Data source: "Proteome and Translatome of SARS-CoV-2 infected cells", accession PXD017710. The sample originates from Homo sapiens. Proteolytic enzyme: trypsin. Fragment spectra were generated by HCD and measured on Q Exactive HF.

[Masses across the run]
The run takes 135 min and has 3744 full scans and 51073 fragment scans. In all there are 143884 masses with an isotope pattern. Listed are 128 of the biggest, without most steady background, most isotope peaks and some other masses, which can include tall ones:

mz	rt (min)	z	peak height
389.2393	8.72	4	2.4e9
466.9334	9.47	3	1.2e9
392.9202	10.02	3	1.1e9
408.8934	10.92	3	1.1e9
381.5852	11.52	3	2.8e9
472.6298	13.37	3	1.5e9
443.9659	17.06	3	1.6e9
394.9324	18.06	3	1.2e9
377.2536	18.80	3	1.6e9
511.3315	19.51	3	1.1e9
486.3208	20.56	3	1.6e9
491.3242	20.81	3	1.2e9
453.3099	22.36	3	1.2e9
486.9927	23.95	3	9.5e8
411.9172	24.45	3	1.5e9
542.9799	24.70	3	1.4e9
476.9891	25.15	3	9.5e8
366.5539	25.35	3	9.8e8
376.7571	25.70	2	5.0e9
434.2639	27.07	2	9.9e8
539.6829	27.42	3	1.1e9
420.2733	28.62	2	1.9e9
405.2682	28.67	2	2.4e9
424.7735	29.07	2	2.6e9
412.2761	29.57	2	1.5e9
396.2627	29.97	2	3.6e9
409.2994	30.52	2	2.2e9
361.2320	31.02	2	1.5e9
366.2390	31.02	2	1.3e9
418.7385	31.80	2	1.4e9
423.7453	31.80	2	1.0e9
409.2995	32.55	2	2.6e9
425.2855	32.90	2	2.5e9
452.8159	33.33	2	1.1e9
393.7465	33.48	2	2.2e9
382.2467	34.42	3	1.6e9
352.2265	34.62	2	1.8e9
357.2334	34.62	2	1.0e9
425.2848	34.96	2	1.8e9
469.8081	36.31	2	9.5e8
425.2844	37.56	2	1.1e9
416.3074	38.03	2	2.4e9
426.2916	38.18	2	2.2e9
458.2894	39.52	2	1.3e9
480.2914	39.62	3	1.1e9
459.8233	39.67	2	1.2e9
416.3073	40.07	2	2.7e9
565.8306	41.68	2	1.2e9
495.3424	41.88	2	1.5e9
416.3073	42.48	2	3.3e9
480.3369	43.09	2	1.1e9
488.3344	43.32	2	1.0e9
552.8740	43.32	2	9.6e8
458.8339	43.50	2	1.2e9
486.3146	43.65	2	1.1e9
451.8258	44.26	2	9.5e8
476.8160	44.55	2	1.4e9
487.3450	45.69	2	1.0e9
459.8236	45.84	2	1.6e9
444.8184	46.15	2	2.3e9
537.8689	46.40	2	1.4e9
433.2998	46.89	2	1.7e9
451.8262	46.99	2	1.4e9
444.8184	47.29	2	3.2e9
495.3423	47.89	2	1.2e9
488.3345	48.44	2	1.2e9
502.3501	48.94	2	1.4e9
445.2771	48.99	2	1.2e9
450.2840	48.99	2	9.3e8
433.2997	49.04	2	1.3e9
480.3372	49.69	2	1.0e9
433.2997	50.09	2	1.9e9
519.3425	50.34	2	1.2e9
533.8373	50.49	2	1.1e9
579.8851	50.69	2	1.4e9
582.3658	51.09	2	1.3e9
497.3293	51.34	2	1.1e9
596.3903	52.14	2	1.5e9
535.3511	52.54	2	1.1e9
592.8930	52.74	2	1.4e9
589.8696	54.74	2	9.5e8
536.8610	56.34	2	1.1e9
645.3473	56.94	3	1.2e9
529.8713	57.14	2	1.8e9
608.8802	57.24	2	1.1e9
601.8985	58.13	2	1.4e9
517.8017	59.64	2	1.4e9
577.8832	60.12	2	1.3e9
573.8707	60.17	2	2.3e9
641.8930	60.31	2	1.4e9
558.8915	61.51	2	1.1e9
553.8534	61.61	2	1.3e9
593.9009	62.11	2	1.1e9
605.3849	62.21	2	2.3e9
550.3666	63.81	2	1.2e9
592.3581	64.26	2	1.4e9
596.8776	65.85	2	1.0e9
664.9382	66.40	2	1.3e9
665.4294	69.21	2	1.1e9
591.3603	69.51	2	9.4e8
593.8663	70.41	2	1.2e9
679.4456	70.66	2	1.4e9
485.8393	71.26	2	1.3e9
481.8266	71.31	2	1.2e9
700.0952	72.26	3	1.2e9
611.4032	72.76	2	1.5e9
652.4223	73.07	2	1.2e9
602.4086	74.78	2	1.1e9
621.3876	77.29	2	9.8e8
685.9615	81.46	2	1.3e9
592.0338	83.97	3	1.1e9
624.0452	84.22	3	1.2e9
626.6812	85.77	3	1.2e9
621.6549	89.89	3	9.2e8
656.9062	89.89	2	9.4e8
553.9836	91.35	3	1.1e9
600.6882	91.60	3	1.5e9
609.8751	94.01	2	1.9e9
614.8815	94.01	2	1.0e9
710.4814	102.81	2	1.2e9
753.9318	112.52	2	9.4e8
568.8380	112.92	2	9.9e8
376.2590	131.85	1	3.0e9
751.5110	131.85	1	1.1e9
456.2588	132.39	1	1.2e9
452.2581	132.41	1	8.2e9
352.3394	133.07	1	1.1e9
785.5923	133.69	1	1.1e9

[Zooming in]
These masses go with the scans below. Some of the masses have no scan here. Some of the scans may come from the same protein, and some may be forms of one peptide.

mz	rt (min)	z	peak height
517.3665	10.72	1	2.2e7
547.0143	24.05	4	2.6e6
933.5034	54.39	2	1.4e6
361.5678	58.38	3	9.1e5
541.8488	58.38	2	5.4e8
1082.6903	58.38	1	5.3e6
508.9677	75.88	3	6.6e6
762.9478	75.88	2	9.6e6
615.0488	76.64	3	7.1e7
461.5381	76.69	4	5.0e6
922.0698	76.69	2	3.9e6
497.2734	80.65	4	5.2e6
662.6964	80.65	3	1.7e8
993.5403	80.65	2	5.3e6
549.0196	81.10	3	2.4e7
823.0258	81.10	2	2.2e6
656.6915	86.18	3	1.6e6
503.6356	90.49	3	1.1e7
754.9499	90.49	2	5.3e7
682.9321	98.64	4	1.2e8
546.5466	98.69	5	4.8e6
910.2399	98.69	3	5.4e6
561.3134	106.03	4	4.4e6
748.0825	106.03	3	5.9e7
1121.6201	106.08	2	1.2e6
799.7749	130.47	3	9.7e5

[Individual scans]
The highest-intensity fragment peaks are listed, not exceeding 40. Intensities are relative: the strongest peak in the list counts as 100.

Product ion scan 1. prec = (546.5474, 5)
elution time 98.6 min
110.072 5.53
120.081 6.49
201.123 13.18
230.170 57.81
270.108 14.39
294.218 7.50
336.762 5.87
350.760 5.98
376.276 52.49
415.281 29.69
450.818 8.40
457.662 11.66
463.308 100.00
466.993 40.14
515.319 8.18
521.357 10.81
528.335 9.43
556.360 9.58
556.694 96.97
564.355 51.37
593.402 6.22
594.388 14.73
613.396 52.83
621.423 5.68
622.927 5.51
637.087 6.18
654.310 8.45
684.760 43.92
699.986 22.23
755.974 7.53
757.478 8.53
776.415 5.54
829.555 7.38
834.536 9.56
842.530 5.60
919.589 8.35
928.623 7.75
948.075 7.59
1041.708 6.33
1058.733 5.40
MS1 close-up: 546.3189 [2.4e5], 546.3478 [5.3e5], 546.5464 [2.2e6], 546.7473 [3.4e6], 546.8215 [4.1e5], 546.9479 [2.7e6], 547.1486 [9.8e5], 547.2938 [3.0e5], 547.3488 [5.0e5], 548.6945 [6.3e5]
What it could be:
1) (tmt)-K(tmt)IEVIK(tmt)PGDLGVDLTSK(tmt) (99%)
Annotation:
376.276  y1
463.308  y2
564.355  y3
294.218  b1^2+
350.760  b2^2+
829.555  b3
415.281  b3^2+
928.623  b4
1041.708  b5
521.357  b5^2+
699.986  b6^2+
466.993  b6^3+
834.536  b9^2+
556.694  b9^3+
594.388  b10^3+
919.589  b11^2+
613.396  b11^3+
684.760  b13^3+
270.108  int. PGD
230.170  cleaved tag

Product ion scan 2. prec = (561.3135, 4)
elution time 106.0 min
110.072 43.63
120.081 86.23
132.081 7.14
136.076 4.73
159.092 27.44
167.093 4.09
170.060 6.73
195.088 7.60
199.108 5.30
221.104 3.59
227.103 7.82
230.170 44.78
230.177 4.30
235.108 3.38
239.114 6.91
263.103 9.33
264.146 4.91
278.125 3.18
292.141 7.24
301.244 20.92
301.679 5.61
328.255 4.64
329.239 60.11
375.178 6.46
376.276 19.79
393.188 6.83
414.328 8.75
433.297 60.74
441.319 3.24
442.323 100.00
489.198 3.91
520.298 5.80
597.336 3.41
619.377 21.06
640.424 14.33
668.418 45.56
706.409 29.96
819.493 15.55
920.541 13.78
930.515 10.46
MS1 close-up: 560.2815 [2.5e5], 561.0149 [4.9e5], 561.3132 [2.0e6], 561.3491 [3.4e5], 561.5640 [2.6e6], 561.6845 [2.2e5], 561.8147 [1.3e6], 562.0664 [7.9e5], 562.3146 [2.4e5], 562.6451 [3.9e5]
What it could be:
1) (tmt)-VLPEFDTPGHTLSWGK(tmt) (99%)
Annotation:
376.276  y1
433.297  y2
619.377  y3
706.409  y4
819.493  y5
920.541  y6
329.239  b1
442.323  b2
668.418  b4
930.515  b6
301.679  y3-17^2+
520.298  y7-18^2+
597.336  y9-18^2+
301.244  a1
414.328  a2
640.424  a4
167.093  int. GH-28
195.088  int. GH
199.108  int. TP
221.104  int. HT-18
227.103  int. PE
235.108  int. FD-28
239.114  int. HT
263.103  int. FD
292.141  int. PGH
393.188  int. TPGH
489.198  int. PEFD
110.072  immonium H
120.081  immonium F
159.092  immonium W
230.170  cleaved tag

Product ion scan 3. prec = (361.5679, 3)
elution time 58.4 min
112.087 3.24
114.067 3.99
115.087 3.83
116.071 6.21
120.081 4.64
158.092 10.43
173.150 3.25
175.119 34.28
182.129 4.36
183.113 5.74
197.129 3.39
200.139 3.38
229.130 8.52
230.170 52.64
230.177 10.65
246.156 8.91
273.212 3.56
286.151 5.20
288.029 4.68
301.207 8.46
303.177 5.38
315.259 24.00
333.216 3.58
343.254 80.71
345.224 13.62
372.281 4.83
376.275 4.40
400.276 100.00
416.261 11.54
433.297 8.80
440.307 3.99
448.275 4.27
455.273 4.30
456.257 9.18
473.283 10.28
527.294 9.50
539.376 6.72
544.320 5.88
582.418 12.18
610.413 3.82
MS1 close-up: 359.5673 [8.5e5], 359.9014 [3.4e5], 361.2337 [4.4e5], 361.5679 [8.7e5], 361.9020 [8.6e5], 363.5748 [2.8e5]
What it could be:
1) (tmt)-LGPLQVAR (99%)
Annotation:
175.119  y1
246.156  y2
345.224  y3
473.283  y4
343.254  b1
400.276  b2
610.413  b4
158.092  y1-17
229.130  y2-17
455.273  y4-18
456.257  y4-17
315.259  a1
372.281  a2
582.418  a4
112.087  immonium R-17
230.170  cleaved tag

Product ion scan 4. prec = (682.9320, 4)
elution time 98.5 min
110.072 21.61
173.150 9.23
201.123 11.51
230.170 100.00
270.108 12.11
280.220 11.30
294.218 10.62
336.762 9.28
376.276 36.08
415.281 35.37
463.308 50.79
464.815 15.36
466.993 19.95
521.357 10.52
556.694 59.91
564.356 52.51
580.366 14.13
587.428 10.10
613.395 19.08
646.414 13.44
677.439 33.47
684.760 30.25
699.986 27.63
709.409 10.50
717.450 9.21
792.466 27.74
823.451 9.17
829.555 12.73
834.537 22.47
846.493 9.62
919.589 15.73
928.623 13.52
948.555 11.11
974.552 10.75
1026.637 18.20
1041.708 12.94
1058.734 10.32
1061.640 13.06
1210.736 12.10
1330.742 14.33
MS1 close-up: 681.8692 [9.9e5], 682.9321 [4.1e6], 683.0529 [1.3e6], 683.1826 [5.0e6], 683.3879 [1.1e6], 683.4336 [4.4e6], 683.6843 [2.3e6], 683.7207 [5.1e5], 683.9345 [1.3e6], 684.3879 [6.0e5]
The same neutral mass as scan 1, at another charge and at about the same time. Recurring here: that scan's b9^2+, b9^3+, b11^2+, b11^3+, b13^3+, y1, y2 and y3.
What it could be:
1) (tmt)-K(tmt)IEVIK(tmt)PGDLGVDLTSK(tmt) (99%)
Annotation:
376.276  y1
463.308  y2
564.356  y3
677.439  y4
792.466  y5
948.555  y7
1061.640  y8
1330.742  y11
587.428  b1
294.218  b1^2+
829.555  b3
415.281  b3^2+
928.623  b4
464.815  b4^2+
1041.708  b5
521.357  b5^2+
699.986  b6^2+
466.993  b6^3+
834.537  b9^2+
556.694  b9^3+
919.589  b11^2+
613.395  b11^3+
646.414  b12^3+
1026.637  b13^2+
684.760  b13^3+
270.108  int. PGD
230.170  cleaved tag

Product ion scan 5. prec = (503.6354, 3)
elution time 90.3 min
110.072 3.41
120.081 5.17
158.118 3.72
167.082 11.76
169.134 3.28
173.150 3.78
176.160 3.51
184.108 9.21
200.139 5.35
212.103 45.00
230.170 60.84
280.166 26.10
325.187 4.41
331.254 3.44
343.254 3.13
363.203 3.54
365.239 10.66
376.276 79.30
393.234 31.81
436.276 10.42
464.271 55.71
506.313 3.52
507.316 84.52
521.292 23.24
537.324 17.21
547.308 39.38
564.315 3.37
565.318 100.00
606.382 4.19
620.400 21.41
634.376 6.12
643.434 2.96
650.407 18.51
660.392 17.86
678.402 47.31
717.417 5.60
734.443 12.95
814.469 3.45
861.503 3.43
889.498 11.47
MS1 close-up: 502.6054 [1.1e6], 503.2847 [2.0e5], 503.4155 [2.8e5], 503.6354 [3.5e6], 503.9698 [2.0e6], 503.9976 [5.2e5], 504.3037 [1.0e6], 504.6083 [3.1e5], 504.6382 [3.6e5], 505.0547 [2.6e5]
What it could be:
1) (tmt)-YATLPNIMK(tmt) (99%)
Annotation:
376.276  y1
507.316  y2
620.400  y3
734.443  y4
393.234  b1
464.271  b2
565.318  b3
678.402  b4
889.498  b6
717.417  y4-17
814.469  y5-17
547.308  b3-18
660.392  b4-18
365.239  a1
436.276  a2
537.324  a3
650.407  a4
861.503  a6
184.108  int. PN-28
212.103  int. PN
325.187  int. LPN
230.170  cleaved tag

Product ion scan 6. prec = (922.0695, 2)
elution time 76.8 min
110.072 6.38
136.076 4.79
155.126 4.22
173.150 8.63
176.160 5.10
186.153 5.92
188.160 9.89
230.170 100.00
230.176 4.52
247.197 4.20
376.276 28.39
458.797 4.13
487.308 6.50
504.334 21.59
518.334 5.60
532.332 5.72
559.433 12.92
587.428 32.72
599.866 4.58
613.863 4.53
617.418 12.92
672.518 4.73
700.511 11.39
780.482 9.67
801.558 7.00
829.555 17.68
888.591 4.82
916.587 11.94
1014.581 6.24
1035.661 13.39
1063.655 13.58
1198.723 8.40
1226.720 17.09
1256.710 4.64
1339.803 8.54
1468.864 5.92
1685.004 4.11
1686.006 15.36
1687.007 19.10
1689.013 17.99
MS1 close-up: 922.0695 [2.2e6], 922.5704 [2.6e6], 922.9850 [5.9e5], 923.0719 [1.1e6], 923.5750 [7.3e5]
What it could be:
1) (tmt)-K(tmt)LESFYIQK(tmt) (99%)
Annotation:
376.276  y1
504.334  y2
617.418  y3
780.482  y4
1014.581  y6
1256.710  y8
587.428  b1
700.511  b2
829.555  b3
916.587  b4
458.797  b4^2+
1063.655  b5
532.332  b5^2+
1226.720  b6
613.863  b6^2+
1339.803  b7
487.308  y2-17
559.433  a1
672.518  a2
801.558  a3
888.591  a4
1035.661  a5
1198.723  a6
136.076  immonium Y
230.170  cleaved tag

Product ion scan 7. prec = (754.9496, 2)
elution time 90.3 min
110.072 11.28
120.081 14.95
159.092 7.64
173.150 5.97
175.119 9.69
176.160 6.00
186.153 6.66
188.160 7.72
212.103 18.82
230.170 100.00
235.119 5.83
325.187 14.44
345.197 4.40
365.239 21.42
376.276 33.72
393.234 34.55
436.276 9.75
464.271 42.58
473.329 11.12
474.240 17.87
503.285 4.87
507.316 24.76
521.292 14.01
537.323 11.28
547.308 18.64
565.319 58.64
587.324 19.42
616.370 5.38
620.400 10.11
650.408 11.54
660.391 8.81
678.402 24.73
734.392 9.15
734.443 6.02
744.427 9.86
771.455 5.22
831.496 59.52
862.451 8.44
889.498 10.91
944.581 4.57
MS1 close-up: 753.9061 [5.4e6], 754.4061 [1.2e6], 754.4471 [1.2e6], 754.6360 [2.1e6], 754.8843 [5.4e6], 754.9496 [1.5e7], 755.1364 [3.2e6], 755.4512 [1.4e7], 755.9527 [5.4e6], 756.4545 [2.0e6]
The same neutral mass as scan 5, at another charge and at about the same time. Recurring here: scan 5's b2, b3, b4, b6, y1, y2, y3 and y4.
What it could be:
1) (tmt)-YATLPNIMK(tmt) (99%)
Annotation:
376.276  y1
507.316  y2
620.400  y3
734.443  y4
831.496  y5
944.581  y6
393.234  b1
464.271  b2
565.319  b3
678.402  b4
889.498  b6
547.308  b3-18
660.391  b4-18
365.239  a1
436.276  a2
537.323  a3
650.408  a4
212.103  int. PN
325.187  int. LPN
230.170  cleaved tag

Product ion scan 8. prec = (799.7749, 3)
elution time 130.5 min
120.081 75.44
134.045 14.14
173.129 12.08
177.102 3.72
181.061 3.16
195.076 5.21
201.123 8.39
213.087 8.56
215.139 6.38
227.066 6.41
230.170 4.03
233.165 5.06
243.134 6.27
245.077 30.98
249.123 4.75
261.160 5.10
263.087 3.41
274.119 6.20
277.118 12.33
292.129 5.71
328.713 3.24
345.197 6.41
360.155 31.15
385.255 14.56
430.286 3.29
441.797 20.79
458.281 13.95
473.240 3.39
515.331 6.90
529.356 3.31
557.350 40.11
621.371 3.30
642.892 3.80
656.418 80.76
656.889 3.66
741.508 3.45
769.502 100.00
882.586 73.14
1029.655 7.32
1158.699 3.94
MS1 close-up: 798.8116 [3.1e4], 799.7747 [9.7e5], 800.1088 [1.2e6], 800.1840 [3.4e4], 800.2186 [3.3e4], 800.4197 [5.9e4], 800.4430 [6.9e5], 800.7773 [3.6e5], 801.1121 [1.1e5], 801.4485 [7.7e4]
What it could be:
1) (tmt)-DLVVLLFETALLSSGFSLED (99%)
Annotation:
134.045  y1
263.087  y2
345.197  b1
458.281  b2
557.350  b3
656.418  b4
769.502  b5
882.586  b6
1029.655  b7
1158.699  b8
245.077  y2-18
430.286  a2
529.356  a3
741.508  a5
173.129  int. LS-28
201.123  int. LS
215.139  int. LE-28
233.165  int. LF-28
243.134  int. LE
249.123  int. FE-28
261.160  int. LF
274.119  int. SGF-18
277.118  int. FE
292.129  int. SGF
120.081  immonium F
230.170  cleaved tag

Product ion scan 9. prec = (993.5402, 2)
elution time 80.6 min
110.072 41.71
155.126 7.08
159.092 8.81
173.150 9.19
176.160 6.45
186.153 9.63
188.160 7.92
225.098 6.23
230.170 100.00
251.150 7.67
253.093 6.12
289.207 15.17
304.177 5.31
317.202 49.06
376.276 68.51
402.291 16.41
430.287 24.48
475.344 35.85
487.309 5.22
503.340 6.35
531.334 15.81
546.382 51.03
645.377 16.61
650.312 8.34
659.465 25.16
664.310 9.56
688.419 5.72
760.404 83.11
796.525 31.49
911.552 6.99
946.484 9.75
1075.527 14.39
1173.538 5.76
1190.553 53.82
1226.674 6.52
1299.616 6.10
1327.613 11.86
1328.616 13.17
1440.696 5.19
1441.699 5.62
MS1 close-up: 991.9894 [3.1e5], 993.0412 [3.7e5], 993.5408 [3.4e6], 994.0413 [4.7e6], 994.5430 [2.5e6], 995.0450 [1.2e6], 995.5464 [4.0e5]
What it could be:
1) (tmt)-SLTNDWEDHLAVK(tmt) (99%)
Annotation:
376.276  y1
475.344  y2
546.382  y3
659.465  y4
796.525  y5
911.552  y6
1226.674  y8
317.202  b1
430.287  b2
531.334  b3
645.377  b4
760.404  b5
946.484  b6
1075.527  b7
1190.553  b8
1327.613  b9
664.310  b9^2+
1440.696  b10
289.207  a1
402.291  a2
503.340  a3
1299.616  a9
225.098  int. DH-28
251.150  int. HL
253.093  int. DH
110.072  immonium H
159.092  immonium W
230.170  cleaved tag
1328.616  b9 isotope
1441.699  b10 isotope

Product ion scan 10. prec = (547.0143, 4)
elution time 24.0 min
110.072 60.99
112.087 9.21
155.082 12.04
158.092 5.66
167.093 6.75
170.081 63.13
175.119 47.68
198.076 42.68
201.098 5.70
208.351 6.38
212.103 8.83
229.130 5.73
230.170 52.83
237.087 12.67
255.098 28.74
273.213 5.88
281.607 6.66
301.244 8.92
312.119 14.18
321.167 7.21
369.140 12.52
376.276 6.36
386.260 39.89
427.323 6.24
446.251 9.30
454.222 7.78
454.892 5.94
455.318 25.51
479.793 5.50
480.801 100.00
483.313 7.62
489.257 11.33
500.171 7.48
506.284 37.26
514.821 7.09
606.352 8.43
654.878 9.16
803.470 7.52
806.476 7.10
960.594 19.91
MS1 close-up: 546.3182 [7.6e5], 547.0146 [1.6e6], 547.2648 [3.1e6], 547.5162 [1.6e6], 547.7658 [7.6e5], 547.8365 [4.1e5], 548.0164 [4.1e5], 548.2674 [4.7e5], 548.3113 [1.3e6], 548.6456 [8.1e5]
What it could be: no confident match

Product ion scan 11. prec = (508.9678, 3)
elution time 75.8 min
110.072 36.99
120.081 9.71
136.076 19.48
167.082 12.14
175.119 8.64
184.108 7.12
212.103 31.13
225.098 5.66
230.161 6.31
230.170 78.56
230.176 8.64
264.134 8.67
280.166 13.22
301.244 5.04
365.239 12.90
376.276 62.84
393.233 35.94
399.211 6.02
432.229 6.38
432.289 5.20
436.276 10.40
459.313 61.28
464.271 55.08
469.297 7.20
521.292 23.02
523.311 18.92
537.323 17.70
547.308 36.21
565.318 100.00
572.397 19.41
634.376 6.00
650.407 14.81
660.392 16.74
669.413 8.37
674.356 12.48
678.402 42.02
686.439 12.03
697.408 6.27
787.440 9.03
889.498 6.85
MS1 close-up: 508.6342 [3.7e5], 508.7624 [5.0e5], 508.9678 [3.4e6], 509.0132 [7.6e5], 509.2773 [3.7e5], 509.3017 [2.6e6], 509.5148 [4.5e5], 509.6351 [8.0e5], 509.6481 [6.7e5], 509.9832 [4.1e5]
Against scan 7, this peptide measures about 16.00 Da heavier. The peaks in common include scan 7's b1, b2, b3, b4, b6 and y1. Shifted by that mass: scan 7's y2 to 523.311.
What it could be:
1) (tmt)-YATLPNIM(ox)K(tmt) (99%)
Annotation:
376.276  y1
523.311  y2
393.233  b1
464.271  b2
565.318  b3
678.402  b4
889.498  b6
459.313  y2-64
572.397  y3-64
686.439  y4-64
547.308  b3-18
660.392  b4-18
365.239  a1
436.276  a2
537.323  a3
650.407  a4
184.108  int. PN-28
212.103  int. PN
136.076  immonium Y
230.170  cleaved tag

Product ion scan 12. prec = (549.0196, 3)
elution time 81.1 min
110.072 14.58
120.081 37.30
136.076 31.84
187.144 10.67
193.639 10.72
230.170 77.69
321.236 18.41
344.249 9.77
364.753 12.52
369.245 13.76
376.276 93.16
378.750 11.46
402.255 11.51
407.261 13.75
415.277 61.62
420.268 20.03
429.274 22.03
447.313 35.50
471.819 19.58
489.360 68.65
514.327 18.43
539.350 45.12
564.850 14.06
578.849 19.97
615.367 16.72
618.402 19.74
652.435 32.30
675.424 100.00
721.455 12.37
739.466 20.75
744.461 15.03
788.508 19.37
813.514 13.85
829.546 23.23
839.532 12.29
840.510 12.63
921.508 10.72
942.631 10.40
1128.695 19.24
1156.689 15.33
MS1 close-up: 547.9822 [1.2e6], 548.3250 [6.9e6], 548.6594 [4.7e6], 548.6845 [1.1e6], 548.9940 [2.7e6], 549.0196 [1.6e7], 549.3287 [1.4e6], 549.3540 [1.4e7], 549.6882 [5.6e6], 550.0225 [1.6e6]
What it could be:
1) (tmt)-RLGLSTLGELK(tmt) (99%)
Annotation:
376.276  y1
489.360  y2
618.402  y3
675.424  y4
788.508  y5
193.639  b1^2+
378.750  b5^2+
429.274  b6^2+
514.327  b8^2+
1156.689  b9
578.849  b9^2+
564.850  y9-18^2+
539.350  b3-17
652.435  b4-17
739.466  b5-17
839.532  b6-18
840.510  b6-17
420.268  b6-18^2+
1128.695  a9
230.170  cleaved tag

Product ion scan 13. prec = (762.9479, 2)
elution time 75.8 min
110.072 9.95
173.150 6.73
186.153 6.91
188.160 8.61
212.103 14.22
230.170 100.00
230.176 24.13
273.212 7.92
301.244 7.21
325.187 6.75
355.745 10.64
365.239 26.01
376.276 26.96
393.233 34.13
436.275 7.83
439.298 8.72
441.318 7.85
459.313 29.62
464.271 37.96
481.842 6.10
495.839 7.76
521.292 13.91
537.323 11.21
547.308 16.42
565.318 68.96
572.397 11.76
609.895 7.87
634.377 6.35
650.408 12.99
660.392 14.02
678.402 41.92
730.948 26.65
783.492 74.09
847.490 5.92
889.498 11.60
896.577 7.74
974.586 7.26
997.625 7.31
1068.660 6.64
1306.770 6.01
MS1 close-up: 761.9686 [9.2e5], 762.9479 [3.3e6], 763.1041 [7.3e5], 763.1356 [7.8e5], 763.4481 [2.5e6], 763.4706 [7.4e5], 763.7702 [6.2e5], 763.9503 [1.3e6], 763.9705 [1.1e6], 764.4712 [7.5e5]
Same neutral mass as scan 11, at another charge and at about the same time. Shared peaks include that scan's b1, b2, b3, b4, b6 and y1.
What it could be:
1) (tmt)-YATLPNIM(ox)K(tmt) (99%)
Annotation:
376.276  y1
847.490  y5
393.233  b1
464.271  b2
565.318  b3
678.402  b4
889.498  b6
459.313  y2-64
572.397  y3-64
783.492  y5-64
896.577  y6-64
997.625  y7-64
1068.660  y8-64
547.308  b3-18
660.392  b4-18
365.239  a1
436.275  a2
537.323  a3
650.408  a4
730.948  p-64^2+
212.103  int. PN
325.187  int. LPN
230.170  cleaved tag

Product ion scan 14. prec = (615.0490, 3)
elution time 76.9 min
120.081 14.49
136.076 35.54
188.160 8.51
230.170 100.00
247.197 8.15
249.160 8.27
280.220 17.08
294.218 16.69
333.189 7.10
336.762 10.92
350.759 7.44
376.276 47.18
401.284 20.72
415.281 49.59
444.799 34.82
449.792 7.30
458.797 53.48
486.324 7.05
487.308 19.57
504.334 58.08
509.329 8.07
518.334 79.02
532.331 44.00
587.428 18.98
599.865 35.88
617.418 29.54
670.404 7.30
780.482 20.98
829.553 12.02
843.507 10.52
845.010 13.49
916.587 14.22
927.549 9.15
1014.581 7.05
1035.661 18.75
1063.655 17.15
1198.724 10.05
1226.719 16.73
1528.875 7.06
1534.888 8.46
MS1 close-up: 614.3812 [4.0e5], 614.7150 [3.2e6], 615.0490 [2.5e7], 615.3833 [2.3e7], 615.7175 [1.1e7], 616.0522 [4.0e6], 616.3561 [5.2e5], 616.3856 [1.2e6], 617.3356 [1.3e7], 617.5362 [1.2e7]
The same neutral mass as scan 6, in a different charge state and at about the same time. The peaks in common include that scan's b5, b5^2+, b6, y1, y2, y3, y4 and y6.
What it could be:
1) (tmt)-K(tmt)LESFYIQK(tmt) (99%)
Annotation:
376.276  y1
504.334  y2
617.418  y3
780.482  y4
927.549  y5
1014.581  y6
587.428  b1
294.218  b1^2+
350.759  b2^2+
829.553  b3
415.281  b3^2+
916.587  b4
458.797  b4^2+
1063.655  b5
532.331  b5^2+
1226.719  b6
670.404  b7^2+
486.324  y2-18
487.308  y2-17
449.792  b4-18^2+
1035.661  a5
1198.724  a6
120.081  immonium F
136.076  immonium Y
230.170  cleaved tag

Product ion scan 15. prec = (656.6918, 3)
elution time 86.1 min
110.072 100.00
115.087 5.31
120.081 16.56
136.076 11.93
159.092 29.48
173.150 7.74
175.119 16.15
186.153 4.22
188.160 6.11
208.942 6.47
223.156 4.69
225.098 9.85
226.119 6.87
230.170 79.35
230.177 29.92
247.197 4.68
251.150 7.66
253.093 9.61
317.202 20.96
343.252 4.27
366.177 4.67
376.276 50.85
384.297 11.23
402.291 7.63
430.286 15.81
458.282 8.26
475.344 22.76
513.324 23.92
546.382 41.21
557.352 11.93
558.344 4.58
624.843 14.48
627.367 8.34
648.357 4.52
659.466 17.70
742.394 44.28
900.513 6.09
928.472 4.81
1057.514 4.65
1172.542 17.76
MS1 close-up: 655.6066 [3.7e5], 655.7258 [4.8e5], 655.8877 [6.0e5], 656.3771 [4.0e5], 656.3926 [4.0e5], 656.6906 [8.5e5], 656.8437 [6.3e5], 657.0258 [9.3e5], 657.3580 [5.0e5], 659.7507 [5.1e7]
Relative to scan 9, the neutral mass is about 18.01 Da lighter. Shared peaks include scan 9's b1, b2, y1, y2, y3 and y4. Shifted by that mass: that scan's b3 to 513.324, b4 to 627.367, b5 to 742.394, b6 to 928.472, b7 to 1057.514.
What it could be:
1) (tmt)-SLT(-h2o)NDWEDHLAVK(tmt) (85%)
Annotation:
376.276  y1
475.344  y2
546.382  y3
659.466  y4
317.202  b1
430.286  b2
513.324  b3
627.367  b4
742.394  b5
928.472  b6
1057.514  b7
1172.542  b8
402.291  a2
223.156  int. HL-28
225.098  int. DH-28
251.150  int. HL
253.093  int. DH
366.177  int. DHL
110.072  immonium H
159.092  immonium W
230.170  cleaved tag

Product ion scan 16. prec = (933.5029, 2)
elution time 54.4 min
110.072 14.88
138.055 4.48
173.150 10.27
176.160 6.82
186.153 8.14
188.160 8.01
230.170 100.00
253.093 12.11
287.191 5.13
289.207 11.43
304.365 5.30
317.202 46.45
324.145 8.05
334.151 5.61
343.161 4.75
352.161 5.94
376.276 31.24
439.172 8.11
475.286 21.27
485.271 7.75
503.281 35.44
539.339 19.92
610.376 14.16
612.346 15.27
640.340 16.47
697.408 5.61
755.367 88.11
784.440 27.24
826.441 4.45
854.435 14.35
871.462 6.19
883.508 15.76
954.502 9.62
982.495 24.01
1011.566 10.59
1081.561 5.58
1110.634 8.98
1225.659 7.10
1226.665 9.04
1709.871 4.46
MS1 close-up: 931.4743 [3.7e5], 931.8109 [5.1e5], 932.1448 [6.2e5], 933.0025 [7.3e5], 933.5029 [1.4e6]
What it could be:
1) (tmt)-SWHDVQVSSAYK(tmt) picked at isotope +1 (99%)
Annotation:
376.276  y1
539.339  y2
610.376  y3
697.408  y4
784.440  y5
883.508  y6
1011.566  y7
1110.634  y8
1225.659  y9
317.202  b1
503.281  b2
640.340  b3
755.367  b4
854.435  b5
982.495  b6
1081.561  b7
485.271  b2-18
289.207  a1
475.286  a2
612.346  a3
826.441  a5
954.502  a6
253.093  int. HD
324.145  int. WH
343.161  int. DVQ
352.161  int. HDV
439.172  int. WHD
110.072  immonium H
230.170  cleaved tag
1226.665  y9 isotope

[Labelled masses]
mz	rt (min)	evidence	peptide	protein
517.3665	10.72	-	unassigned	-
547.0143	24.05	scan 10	unassigned	-
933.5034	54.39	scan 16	(tmt)-SWHDVQVSSAYK(tmt) picked at isotope +1	a variant or close relative of TPD52L2
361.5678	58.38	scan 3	(tmt)-LGPLQVAR	ETFB
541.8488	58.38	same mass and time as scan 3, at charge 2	(tmt)-LGPLQVAR	ETFB
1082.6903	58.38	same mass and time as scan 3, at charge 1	(tmt)-LGPLQVAR	ETFB
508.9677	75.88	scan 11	(tmt)-YATLPNIM(ox)K(tmt)	ETFB
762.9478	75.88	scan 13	(tmt)-YATLPNIM(ox)K(tmt)	ETFB
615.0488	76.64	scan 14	(tmt)-K(tmt)LESFYIQK(tmt)	HEXB
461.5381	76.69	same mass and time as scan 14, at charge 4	(tmt)-K(tmt)LESFYIQK(tmt)	HEXB
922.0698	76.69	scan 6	(tmt)-K(tmt)LESFYIQK(tmt)	HEXB
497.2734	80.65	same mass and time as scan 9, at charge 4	(tmt)-SLTNDWEDHLAVK(tmt)	HSP90AB1 (or a close relative)
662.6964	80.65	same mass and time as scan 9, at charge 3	(tmt)-SLTNDWEDHLAVK(tmt)	HSP90AB1 (or a close relative)
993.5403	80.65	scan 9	(tmt)-SLTNDWEDHLAVK(tmt)	HSP90AB1 (or a close relative)
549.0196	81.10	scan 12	(tmt)-RLGLSTLGELK(tmt)	TPD52L2
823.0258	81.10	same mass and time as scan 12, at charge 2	(tmt)-RLGLSTLGELK(tmt)	TPD52L2
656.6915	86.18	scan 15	(tmt)-SLT(-h2o)NDWEDHLAVK(tmt)	HSP90AB1 (or a close relative)
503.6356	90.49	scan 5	(tmt)-YATLPNIMK(tmt)	ETFB
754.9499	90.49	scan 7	(tmt)-YATLPNIMK(tmt)	ETFB
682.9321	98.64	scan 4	(tmt)-K(tmt)IEVIK(tmt)PGDLGVDLTSK(tmt)	ETFB
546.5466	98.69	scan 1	(tmt)-K(tmt)IEVIK(tmt)PGDLGVDLTSK(tmt)	ETFB
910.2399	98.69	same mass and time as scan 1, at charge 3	(tmt)-K(tmt)IEVIK(tmt)PGDLGVDLTSK(tmt)	ETFB
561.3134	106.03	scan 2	(tmt)-VLPEFDTPGHTLSWGK(tmt)	HEXB
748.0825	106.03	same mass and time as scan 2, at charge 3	(tmt)-VLPEFDTPGHTLSWGK(tmt)	HEXB
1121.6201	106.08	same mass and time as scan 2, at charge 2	(tmt)-VLPEFDTPGHTLSWGK(tmt)	HEXB
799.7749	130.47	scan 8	(tmt)-DLVVLLFETALLSSGFSLED	HSP90AB1 (or a close relative)

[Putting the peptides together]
- Scans 1, 3, 4, 5, 7, 11 and 13: 3 peptides of Electron transfer flavoprotein subunit beta (ETFB, P38117). These scans cover residues 99-106, 192-200 and 205-221 of its 255 residues.
- Scans 2, 6 and 14: 2 peptides of Beta-hexosaminidase subunit beta (HEXB, P07686). These scans cover residues 285-300 and 382-390 of its 556 residues.
- Scans 8, 9 and 15: 2 peptides of Heat shock protein HSP 90-beta (HSP90AB1, P08238). These scans cover residues 307-319 and 653-672 of its 724 residues. Each could also come from a close relative.
- Scans 12 and 16: 2 peptides of Tumor protein D54 (TPD52L2, O43399) or of its close relatives.